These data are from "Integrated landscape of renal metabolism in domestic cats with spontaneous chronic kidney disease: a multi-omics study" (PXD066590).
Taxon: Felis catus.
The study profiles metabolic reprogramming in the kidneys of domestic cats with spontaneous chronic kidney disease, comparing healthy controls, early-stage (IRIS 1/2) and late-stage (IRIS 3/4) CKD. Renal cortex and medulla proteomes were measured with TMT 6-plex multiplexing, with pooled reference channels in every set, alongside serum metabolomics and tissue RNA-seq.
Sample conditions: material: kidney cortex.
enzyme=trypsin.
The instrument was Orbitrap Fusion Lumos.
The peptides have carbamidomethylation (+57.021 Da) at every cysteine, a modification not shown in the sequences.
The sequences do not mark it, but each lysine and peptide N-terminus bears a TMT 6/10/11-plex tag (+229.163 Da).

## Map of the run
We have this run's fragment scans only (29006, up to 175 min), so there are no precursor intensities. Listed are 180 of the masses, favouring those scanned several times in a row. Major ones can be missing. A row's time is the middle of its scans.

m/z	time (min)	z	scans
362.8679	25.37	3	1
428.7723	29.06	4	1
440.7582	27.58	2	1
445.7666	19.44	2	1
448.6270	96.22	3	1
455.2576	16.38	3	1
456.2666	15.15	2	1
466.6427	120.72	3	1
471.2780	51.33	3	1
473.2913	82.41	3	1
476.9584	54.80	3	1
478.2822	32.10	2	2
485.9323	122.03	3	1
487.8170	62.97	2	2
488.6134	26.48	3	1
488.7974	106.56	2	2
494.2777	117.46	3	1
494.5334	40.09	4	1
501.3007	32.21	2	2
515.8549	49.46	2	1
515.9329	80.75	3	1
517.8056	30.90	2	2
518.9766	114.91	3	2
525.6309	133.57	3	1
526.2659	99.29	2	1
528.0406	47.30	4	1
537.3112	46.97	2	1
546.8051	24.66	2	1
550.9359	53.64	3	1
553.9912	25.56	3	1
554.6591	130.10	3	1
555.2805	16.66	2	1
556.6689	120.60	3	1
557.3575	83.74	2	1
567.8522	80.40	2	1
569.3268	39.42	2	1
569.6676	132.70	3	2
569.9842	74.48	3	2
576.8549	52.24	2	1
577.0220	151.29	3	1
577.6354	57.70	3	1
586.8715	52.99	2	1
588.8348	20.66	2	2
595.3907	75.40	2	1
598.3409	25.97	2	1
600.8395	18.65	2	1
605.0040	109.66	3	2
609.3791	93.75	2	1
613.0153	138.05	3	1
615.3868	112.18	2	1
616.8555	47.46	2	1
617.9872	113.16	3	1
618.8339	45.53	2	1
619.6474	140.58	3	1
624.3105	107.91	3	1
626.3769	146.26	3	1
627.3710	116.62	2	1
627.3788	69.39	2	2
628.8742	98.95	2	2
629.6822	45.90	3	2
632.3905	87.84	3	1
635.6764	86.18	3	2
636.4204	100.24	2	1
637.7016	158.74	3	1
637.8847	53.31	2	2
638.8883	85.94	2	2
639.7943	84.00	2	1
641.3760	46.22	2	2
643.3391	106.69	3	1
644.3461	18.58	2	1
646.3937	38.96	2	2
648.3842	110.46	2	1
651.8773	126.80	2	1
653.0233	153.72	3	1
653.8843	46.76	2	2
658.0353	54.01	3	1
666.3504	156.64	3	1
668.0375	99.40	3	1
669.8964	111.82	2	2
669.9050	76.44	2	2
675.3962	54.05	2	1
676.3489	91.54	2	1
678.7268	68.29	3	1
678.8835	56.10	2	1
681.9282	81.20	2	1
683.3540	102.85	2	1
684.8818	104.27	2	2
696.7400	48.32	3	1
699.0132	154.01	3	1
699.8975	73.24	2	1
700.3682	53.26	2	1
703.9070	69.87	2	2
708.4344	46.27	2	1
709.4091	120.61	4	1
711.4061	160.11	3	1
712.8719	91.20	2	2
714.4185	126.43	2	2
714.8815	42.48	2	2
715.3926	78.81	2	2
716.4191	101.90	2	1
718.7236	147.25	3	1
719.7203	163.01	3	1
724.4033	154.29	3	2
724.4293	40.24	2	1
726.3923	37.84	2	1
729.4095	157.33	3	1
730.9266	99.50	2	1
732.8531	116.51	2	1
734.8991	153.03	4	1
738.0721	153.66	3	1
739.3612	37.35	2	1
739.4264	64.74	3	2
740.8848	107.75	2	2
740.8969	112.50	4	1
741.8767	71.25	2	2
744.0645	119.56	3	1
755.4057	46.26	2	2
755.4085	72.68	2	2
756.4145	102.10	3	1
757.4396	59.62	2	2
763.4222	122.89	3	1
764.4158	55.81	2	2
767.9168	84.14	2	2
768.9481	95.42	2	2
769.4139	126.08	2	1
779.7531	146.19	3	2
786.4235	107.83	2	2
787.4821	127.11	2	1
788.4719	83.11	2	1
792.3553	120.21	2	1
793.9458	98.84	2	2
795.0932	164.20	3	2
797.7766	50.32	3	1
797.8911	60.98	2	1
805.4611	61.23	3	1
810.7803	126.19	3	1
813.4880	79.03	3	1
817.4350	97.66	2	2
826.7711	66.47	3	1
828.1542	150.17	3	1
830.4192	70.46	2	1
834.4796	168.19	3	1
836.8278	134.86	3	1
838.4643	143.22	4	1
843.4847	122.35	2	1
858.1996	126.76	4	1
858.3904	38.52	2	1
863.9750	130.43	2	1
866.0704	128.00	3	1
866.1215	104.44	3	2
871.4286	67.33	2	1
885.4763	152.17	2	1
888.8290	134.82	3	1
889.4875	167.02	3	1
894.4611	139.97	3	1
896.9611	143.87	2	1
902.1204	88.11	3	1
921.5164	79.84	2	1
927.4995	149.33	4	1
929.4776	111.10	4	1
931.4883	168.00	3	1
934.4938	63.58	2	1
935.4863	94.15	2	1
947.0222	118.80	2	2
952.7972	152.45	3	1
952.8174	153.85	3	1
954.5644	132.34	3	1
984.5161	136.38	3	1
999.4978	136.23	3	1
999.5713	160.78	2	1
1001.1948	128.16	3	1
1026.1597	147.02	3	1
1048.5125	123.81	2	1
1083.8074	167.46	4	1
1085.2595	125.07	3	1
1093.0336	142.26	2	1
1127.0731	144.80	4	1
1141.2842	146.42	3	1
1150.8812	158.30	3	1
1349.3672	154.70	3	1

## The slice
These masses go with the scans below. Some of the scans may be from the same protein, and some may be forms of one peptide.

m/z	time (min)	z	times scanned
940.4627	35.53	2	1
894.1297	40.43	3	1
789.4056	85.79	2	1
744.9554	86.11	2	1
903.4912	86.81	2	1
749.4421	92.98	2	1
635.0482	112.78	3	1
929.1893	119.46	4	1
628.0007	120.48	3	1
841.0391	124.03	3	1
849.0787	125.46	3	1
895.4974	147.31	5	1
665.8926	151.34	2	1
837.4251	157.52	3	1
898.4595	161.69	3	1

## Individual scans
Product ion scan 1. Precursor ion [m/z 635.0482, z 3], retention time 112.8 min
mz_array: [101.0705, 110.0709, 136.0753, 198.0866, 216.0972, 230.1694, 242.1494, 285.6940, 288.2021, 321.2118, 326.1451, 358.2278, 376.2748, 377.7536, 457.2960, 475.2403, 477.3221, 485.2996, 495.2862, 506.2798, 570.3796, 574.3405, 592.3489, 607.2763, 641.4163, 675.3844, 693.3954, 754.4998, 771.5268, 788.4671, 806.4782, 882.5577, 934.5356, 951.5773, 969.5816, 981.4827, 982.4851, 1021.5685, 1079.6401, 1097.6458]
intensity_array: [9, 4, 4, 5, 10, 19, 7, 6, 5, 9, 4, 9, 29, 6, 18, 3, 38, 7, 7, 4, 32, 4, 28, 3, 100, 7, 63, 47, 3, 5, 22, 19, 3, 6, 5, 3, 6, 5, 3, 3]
Proposed peptide: QVLALQSQLTDTK
Match probability: 0.99
Fragment matches: {"641.4163": "b4", "693.3954": "y4", "754.4998": "b5", "477.3221": "y2", "570.3796": "b3", "376.2748": "y1", "592.3489": "y3", "806.4782": "y5", "230.1694": "tag ion", "882.5577": "b6", "457.2960": "b2", "216.0972": "int. QS", "358.2278": "b1", "101.0705": "immonium Q", "675.3844": "y4-H2O", "242.1494": "int. LQ", "951.5773": "b7-H2O", "969.5816": "b7", "1021.5685": "y7", "788.4671": "y5-H2O", "198.0866": "int. QS-H2O", "574.3405": "y3-H2O", "1097.6458": "b8", "934.5356": "y6", "1079.6401": "b8-H2O"}

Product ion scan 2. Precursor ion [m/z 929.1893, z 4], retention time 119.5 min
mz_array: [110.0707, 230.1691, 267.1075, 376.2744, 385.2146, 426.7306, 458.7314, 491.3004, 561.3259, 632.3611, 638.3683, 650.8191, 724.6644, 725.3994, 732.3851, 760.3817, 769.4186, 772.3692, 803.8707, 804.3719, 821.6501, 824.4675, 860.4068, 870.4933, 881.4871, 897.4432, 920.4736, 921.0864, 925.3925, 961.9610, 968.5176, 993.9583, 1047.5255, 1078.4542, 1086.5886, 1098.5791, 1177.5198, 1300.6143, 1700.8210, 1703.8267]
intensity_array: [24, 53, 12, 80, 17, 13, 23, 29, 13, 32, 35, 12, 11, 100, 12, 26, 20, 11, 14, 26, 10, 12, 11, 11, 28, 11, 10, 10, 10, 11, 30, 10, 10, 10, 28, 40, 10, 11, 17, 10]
Proposed peptide: MTVAHM[Oxidation]WFDNQIHEADTTENQSGVSFDK as its M+1 isotope
Match probability: 0.65
Could also be: MTVAHM[Oxidation]WFDNQIHEADTTEN[Deamidated]QSGVSFDK (prob. 0.10)
Fragment matches (best match): {"725.3994": "y4", "376.2744": "y1", "230.1691": "tag ion", "638.3683": "y3", "632.3611": "b4", "968.5176": "y7", "491.3004": "y2", "881.4871": "y6", "804.3719": "b11++ iso1", "110.0707": "immonium H", "458.7314": "b6++", "769.4186": "b5", "385.2146": "b5++", "803.8707": "b11++", "561.3259": "b3", "824.4675": "y5", "267.1075": "int. HE", "860.4068": "b12++", "724.6644": "b16+++"}

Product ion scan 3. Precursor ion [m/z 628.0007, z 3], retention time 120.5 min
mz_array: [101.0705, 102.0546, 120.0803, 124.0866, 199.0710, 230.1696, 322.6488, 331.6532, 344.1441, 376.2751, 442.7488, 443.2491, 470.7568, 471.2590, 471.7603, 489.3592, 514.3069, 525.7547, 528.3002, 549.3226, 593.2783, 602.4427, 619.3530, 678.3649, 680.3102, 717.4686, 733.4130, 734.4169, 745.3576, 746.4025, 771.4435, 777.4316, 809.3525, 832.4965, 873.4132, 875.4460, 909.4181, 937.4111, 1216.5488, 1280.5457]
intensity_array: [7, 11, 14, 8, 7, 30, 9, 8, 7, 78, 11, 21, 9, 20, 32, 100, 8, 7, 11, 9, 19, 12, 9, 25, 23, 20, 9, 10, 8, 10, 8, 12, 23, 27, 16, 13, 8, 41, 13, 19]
Proposed peptide: DM[Oxidation]TSEQLDDILK
Match probability: 0.99
Fragment matches: {"489.3592": "y2", "376.2751": "y1", "937.4111": "b6", "230.1696": "tag ion", "832.4965": "y5", "809.3525": "b5", "680.3102": "b4", "717.4686": "y4", "593.2783": "b3", "1280.5457": "b9", "873.4132": "b6-CH4SO", "1216.5488": "b9-CH4SO", "602.4427": "y3", "102.0546": "immonium E", "745.3576": "b5-CH4SO", "909.4181": "a6", "344.1441": "int. LDD", "101.0705": "immonium Q"}
Probable second peptide in the scan: GYVEVTEEEELLSR [z=3] - b3 549.3226, b4 678.3649, y6 746.4025, b5 777.4316, y7 875.4460

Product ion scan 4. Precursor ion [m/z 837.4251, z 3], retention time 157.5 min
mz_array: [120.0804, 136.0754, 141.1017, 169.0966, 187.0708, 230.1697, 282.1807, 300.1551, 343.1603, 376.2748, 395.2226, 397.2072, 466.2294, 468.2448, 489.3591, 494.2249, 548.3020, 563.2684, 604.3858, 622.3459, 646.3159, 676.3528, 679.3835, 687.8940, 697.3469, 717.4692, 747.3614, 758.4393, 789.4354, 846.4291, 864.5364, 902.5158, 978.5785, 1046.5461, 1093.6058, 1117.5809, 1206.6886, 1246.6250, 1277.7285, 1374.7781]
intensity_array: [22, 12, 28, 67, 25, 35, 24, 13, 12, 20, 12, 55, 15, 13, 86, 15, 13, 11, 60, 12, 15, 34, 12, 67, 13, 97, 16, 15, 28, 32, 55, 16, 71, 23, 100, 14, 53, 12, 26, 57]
Proposed peptide: ADM[Oxidation]ILLDDNFASIVTGVEEGR
Match probability: 0.99
Fragment matches: {"230.1697": "tag ion", "676.3528": "b4", "846.4291": "y8", "789.4354": "b5", "1046.5461": "y10", "120.0804": "immonium F", "747.3614": "y7", "902.5158": "b6", "646.3159": "y6", "1117.5809": "y11", "1246.6250": "b9", "563.2684": "b3"}

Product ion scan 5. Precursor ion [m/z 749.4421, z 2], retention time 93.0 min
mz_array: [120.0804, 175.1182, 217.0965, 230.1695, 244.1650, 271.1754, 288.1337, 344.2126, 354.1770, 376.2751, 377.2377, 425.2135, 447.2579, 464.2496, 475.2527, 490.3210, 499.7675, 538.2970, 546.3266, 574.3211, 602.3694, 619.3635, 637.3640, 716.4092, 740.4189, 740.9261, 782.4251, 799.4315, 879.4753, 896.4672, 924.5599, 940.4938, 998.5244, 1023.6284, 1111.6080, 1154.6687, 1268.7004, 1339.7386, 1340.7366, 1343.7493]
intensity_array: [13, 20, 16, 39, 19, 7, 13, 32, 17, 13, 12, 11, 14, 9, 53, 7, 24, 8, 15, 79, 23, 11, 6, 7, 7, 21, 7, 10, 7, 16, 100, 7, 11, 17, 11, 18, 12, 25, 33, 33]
Proposed peptide: NMVPQQALVIR
Match probability: 0.99
Fragment matches: {"924.5599": "y8", "574.3211": "b3", "475.2527": "b2", "230.1695": "tag ion", "344.2126": "b1", "740.9261": "parent-NH3++", "175.1182": "y1", "1154.6687": "y10", "1023.6284": "y9", "354.1770": "int. PQQ", "546.3266": "a3", "447.2579": "a2", "425.2135": "int. PQQA", "1111.6080": "b8", "998.5244": "b7", "799.4315": "b5", "538.2970": "int. PQQAL", "271.1754": "y2-NH3", "637.3640": "int. PQQALV"}

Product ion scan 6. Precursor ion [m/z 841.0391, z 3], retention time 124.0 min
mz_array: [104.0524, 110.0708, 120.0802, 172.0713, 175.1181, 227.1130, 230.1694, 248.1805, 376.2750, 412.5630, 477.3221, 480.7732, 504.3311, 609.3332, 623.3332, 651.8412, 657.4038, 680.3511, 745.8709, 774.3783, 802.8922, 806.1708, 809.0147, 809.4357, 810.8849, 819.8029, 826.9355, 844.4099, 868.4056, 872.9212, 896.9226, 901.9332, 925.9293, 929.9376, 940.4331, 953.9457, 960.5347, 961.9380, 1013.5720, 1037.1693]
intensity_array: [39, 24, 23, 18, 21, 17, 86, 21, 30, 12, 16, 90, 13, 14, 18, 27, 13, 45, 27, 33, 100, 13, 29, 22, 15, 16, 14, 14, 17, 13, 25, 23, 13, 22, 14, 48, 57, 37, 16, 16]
Proposed peptide: EEKDPGMGGMGGMGGGMGGGM[Oxidation]F
Match probability: 0.50
Could also be: EEKDPGMGGMGGMGGGM[Oxidation]GGGMF (prob. 0.40)
Too few site-determining ions to place the modification firmly.
Fragment matches (best match): {"802.8922": "b12++", "480.7732": "b4++", "230.1694": "tag ion", "960.5347": "b4", "953.9457": "b16++", "680.3511": "b9++", "104.0524": "immonium M", "774.3783": "b11++", "745.8709": "b10++", "651.8412": "b8++", "896.9226": "b14++", "120.0802": "immonium F", "172.0713": "int. GGG", "623.3332": "b7++", "868.4056": "b13++"}

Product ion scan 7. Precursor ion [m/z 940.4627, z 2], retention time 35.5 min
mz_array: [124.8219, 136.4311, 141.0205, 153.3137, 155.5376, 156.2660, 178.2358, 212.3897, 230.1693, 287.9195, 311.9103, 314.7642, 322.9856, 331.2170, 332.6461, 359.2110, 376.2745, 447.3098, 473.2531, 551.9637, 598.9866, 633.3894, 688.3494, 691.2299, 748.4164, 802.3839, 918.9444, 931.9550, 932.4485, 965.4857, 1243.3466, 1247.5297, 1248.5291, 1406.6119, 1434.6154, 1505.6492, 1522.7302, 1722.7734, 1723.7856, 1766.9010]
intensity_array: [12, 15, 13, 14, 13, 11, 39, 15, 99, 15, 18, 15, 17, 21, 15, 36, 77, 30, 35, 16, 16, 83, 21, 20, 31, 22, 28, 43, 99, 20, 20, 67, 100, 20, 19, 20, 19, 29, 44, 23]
Proposed peptide: ENTGGNNSEDWAK
Match probability: 0.99
Fragment matches: {"1248.5291": "b10 iso1", "230.1693": "tag ion", "633.3894": "y3", "376.2745": "y1", "1247.5297": "b10", "359.2110": "b1", "473.2531": "b2", "748.4164": "y4", "447.3098": "y2", "802.3839": "b6", "331.2170": "a1", "688.3494": "b5"}

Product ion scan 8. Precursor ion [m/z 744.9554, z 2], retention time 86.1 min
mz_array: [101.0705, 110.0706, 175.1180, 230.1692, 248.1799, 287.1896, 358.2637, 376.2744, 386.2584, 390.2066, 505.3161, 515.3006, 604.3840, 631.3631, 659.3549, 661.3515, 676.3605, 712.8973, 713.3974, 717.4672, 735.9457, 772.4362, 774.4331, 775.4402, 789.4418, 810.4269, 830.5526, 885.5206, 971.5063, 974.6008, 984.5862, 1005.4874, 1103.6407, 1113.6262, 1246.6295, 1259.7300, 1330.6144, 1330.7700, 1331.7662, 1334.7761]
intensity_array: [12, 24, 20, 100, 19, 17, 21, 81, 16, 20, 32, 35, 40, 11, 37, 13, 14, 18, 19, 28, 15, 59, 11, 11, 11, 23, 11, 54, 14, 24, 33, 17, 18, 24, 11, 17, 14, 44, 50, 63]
Proposed peptide: GVEGSLIVEK
Match probability: 0.99
Fragment matches: {"230.1692": "tag ion", "376.2744": "y1", "772.4362": "b6", "885.5206": "b7", "604.3840": "y3", "659.3549": "b5", "515.3006": "b3", "984.5862": "b8", "505.3161": "y2", "717.4672": "y4", "974.6008": "y7", "1113.6262": "b9", "358.2637": "a2", "1103.6407": "y8", "287.1896": "b1", "386.2584": "b2", "735.9457": "parent-H2O++", "631.3631": "a5", "830.5526": "y5"}

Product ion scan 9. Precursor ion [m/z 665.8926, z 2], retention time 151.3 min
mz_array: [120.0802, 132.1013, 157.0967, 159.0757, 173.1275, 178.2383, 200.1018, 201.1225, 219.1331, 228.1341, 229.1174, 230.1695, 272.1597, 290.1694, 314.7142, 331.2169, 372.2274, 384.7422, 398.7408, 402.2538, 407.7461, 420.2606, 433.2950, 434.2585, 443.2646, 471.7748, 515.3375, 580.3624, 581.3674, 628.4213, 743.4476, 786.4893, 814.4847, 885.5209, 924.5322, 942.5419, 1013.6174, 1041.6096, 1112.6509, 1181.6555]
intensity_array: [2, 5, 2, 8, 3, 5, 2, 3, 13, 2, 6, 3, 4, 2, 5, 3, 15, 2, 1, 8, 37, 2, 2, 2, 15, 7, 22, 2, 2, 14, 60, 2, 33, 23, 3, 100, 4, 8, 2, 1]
Proposed peptide: TALLDAAGVASL
Match probability: 0.99
Fragment matches: {"942.5419": "b8", "743.4476": "b5", "814.4847": "b6", "885.5209": "b7", "515.3375": "b3", "628.4213": "b4", "219.1331": "y2", "402.2538": "b2", "159.0757": "int. AS", "1041.6096": "b9", "229.1174": "int. LD", "132.1013": "y1", "272.1597": "y3-H2O", "1013.6174": "a9", "331.2169": "b1", "201.1225": "y2-H2O", "230.1695": "tag ion", "924.5322": "b8-H2O", "290.1694": "y3", "228.1341": "int. AGV", "157.0967": "int. GV", "200.1018": "int. AAG", "1112.6509": "b10", "786.4893": "a6"}

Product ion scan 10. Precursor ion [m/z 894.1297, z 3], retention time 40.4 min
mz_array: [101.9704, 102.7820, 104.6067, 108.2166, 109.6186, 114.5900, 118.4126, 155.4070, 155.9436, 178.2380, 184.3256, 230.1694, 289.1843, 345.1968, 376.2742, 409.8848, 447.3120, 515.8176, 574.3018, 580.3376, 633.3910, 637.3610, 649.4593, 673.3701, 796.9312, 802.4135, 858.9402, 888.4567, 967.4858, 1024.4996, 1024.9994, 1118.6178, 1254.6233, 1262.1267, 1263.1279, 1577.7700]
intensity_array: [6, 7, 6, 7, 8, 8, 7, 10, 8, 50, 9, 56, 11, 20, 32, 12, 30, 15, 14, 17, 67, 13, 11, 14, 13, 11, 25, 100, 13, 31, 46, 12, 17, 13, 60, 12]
Relative to scan 7, this peptide measures about 800.46 Da heavier. Recurring here: that scan's y1, y2 and y3.
Proposed peptide: DQTVKENTGGNNSEDWAK
Match probability: 0.99
Fragment matches: {"888.4567": "parent-NH3+++", "633.3910": "y3", "230.1694": "tag ion", "1024.9994": "b15++ iso1", "376.2742": "y1", "1024.4996": "b15++", "447.3120": "y2", "858.9402": "b12++", "345.1968": "b1", "580.3376": "b6++", "515.8176": "b5++", "673.3701": "b4", "574.3018": "b3", "637.3610": "b7++"}

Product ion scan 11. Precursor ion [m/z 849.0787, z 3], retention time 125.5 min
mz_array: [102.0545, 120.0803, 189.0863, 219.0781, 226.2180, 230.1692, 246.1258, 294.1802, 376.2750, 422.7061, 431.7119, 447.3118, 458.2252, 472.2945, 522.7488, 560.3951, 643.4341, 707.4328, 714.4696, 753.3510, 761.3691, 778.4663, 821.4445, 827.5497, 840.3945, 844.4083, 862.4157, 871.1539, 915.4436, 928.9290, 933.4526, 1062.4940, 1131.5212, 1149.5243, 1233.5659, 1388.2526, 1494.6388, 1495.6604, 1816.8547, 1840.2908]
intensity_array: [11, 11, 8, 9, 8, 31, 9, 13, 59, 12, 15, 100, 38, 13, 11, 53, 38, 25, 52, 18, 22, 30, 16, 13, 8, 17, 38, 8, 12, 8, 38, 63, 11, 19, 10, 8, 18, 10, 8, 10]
Proposed peptide: IECETAESTEDCIAM[Oxidation]IAK
Match probability: 0.99
Fragment matches: {"447.3118": "y2", "1062.4940": "b7", "376.2750": "y1", "560.3951": "y3", "714.4696": "y5-CH4SO", "933.4526": "b6", "862.4157": "b5", "643.4341": "y4-CH4SO", "230.1692": "tag ion", "778.4663": "y5", "707.4328": "y4", "761.3691": "b4", "1149.5243": "b8", "1494.6388": "b11", "844.4083": "b5-H2O", "472.2945": "b2", "827.5497": "y6-CH4SO", "915.4436": "b6-H2O", "1131.5212": "b8-H2O", "102.0545": "immonium E", "219.0781": "int. AM[Oxidation]", "189.0863": "int. ST"}

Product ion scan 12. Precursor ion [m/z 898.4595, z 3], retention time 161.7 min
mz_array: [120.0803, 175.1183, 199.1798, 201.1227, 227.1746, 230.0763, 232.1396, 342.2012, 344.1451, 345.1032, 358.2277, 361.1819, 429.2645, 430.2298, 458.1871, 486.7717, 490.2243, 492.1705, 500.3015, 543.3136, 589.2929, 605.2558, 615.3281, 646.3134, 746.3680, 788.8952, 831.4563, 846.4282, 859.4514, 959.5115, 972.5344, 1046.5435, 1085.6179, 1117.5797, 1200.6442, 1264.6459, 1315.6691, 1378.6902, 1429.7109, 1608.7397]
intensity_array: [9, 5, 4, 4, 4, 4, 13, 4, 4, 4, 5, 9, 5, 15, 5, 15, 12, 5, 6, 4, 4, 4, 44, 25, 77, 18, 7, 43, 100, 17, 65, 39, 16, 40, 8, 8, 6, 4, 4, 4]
Against scan 4, the neutral mass is about 183.10 Da heavier. The peaks in common include scan 4's y6, y8, y10 and y11. Shifted by that mass: that scan's b3 to 746.3680 (b5 here), b4 to 859.4514 (b6 here), b5 to 972.5344 (b7 here), b6 to 1085.6179 (b8 here), b9 to 1429.7109 (b11 here).
Proposed peptide: QAADMILLDDNFASIVTGVEEGR
Match probability: 0.99
Fragment matches: {"859.4514": "b6", "746.3680": "b5", "972.5344": "b7", "615.3281": "b4", "846.4282": "y8", "1117.5797": "y11", "1046.5435": "y10", "646.3134": "y6", "959.5115": "y9", "1085.6179": "b8", "232.1396": "y2", "490.2243": "y4", "361.1819": "y3", "120.0803": "immonium F", "1200.6442": "b9", "1264.6459": "y12", "831.4563": "a6", "1315.6691": "b10", "500.3015": "b3", "458.1871": "int. LDDN", "358.2277": "b1", "175.1183": "y1", "492.1705": "int. DDNF", "429.2645": "b2", "345.1032": "int. DDN", "342.2012": "int. LLD", "589.2929": "y5", "344.1451": "int. LDD", "1378.6902": "y13", "227.1746": "int. IL", "201.1227": "int. SI", "1429.7109": "b11", "230.0763": "int. DN", "1608.7397": "y15", "199.1798": "int. IL-CO"}

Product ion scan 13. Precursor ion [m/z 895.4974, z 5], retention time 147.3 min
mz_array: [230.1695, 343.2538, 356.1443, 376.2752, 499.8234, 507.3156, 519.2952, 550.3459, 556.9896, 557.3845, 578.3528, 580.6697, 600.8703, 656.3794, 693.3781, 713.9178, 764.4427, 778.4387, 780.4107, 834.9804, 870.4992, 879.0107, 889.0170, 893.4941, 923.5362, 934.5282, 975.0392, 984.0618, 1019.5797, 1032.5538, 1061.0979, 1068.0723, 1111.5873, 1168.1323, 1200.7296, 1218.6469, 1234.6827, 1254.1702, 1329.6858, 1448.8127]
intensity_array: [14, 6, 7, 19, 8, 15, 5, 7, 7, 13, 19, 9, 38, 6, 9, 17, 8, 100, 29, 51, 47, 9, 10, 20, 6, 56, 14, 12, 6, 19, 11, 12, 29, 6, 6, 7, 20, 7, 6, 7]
Proposed peptide: QSKPVTTPEEIAQVATISAN[Deamidated]GDKEIGNIISDAMK
Match probability: 0.95
Fragment matches: {"778.4387": "b10++", "934.5282": "b13++", "834.9804": "b11++", "870.4992": "b12++", "600.8703": "b7++", "780.4107": "y5", "1111.5873": "y17++", "893.4941": "y6", "1032.5538": "y15++", "578.3528": "y3", "376.2752": "y1", "713.9178": "b9++", "507.3156": "y2", "230.1695": "tag ion", "975.0392": "y14++", "1068.0723": "y16++", "984.0618": "b14++", "1061.0979": "b16-H2O++", "889.0170": "y12++", "693.3781": "y4", "499.8234": "b5++", "356.1443": "int. PEE", "1218.6469": "y19++", "550.3459": "b6++", "1254.1702": "y20++", "1168.1323": "y18++", "1019.5797": "b15++", "1200.7296": "b7"}

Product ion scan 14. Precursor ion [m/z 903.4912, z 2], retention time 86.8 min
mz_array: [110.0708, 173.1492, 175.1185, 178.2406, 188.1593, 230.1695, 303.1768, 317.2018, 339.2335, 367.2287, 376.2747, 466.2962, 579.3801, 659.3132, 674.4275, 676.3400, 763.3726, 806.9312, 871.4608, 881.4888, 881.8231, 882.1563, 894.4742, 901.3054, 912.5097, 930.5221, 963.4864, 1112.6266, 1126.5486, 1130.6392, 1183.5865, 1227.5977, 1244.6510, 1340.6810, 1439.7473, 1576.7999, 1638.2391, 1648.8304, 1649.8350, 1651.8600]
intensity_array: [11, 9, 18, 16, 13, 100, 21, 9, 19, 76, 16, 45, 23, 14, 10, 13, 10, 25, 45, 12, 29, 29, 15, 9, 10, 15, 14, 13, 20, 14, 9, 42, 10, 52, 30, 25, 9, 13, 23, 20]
Proposed peptide: HVITYSLSPFEQR
Match probability: 0.99
Fragment matches: {"230.1695": "tag ion", "367.2287": "b1", "1340.6810": "y11", "466.2962": "b2", "1227.5977": "y10", "1439.7473": "y12", "579.3801": "b3", "303.1768": "y2", "1126.5486": "y9", "339.2335": "a1", "175.1185": "y1", "930.5221": "b6", "659.3132": "y5-NH3", "1130.6392": "b8", "963.4864": "y8", "1112.6266": "b8-H2O", "676.3400": "y5", "110.0708": "immonium H", "763.3726": "y6", "912.5097": "b6-H2O"}

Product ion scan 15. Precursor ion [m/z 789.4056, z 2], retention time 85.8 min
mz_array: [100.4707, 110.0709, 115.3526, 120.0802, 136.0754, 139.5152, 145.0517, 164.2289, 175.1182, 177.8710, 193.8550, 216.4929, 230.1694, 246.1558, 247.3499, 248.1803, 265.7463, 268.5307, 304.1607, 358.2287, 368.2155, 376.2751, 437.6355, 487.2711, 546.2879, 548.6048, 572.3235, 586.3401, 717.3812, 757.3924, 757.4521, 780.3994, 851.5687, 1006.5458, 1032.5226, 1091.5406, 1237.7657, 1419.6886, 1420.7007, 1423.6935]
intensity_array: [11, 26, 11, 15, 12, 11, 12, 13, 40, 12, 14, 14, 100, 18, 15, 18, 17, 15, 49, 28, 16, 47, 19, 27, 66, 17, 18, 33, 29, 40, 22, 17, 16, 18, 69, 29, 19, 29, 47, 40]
Proposed peptide: QEVMISDLEER
Match probability: 0.99
Fragment matches: {"230.1694": "tag ion", "1032.5226": "b7", "546.2879": "y4", "304.1607": "y2", "175.1182": "y1", "586.3401": "b3", "1091.5406": "y9", "717.3812": "b4", "358.2287": "b1", "487.2711": "b2", "780.3994": "parent-H2O++"}

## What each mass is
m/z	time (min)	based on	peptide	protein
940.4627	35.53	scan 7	ENTGGNNSEDWAK	Serotransferrin (A0ABI7XZV6)
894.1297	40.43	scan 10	DQTVKENTGGNNSEDWAK	Serotransferrin (A0ABI7XZV6)
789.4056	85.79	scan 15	QEVMISDLEER	MYH10
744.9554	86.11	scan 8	GVEGSLIVEK	60 kDa heat shock protein, mitochondrial (A0ABI7YC12)
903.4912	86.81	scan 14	HVITYSLSPFEQR	UQCRQ
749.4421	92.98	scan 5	NMVPQQALVIR	ATP1A1
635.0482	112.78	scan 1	QVLALQSQLTDTK	MYH10
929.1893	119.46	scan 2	MTVAHM[Oxidation]WFDNQIHEADTTENQSGVSFDK as its M+1 isotope (uncertain)	ATP1A1, if the peptide is right
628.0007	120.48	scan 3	DM[Oxidation]TSEQLDDILK	ATP1A1
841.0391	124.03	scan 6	EEKDPGMGGMGGMGGGMGGGM[Oxidation]F (site uncertain)	60 kDa heat shock protein, mitochondrial (A0ABI7YC12)
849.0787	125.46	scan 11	IECETAESTEDCIAM[Oxidation]IAK	Serotransferrin (A0ABI7XZV6)
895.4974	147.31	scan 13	QSKPVTTPEEIAQVATISAN[Deamidated]GDKEIGNIISDAMK	60 kDa heat shock protein, mitochondrial (A0ABI7YC12)
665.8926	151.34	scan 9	TALLDAAGVASL	60 kDa heat shock protein, mitochondrial (A0ABI7YC12)
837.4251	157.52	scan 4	ADM[Oxidation]ILLDDNFASIVTGVEEGR	ATP1A1
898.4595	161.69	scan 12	QAADMILLDDNFASIVTGVEEGR	ATP1A1

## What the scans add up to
- Scans 1 and 15: 2 peptides of Myosin heavy chain 10 (MYH10, A0ABI7Z1Y0). These scans cover residues 1053-1063 and 1386-1398 of its 2026 residues.
- Scans 3, 4, 5 and 12: 4 peptides of Sodium/potassium-transporting ATPase subunit alpha (ATP1A1, A0ABI8A2Q4). These scans cover residues 193-203, 702-713 and 774-796 of its 1075 residues. Scan 2 may belong here too.
- Scans 6, 8, 9 and 13: 4 peptides of 60 kDa heat shock protein, mitochondrial (A0ABI7YC12). These scans cover residues 158-191, 474-483, 517-528 and 542-563 of its 563 residues.
- Scans 7, 10 and 11: 3 peptides of Serotransferrin (TF, A0ABI7XZV6). These scans cover residues 390-407 and 564-581 of its 708 residues.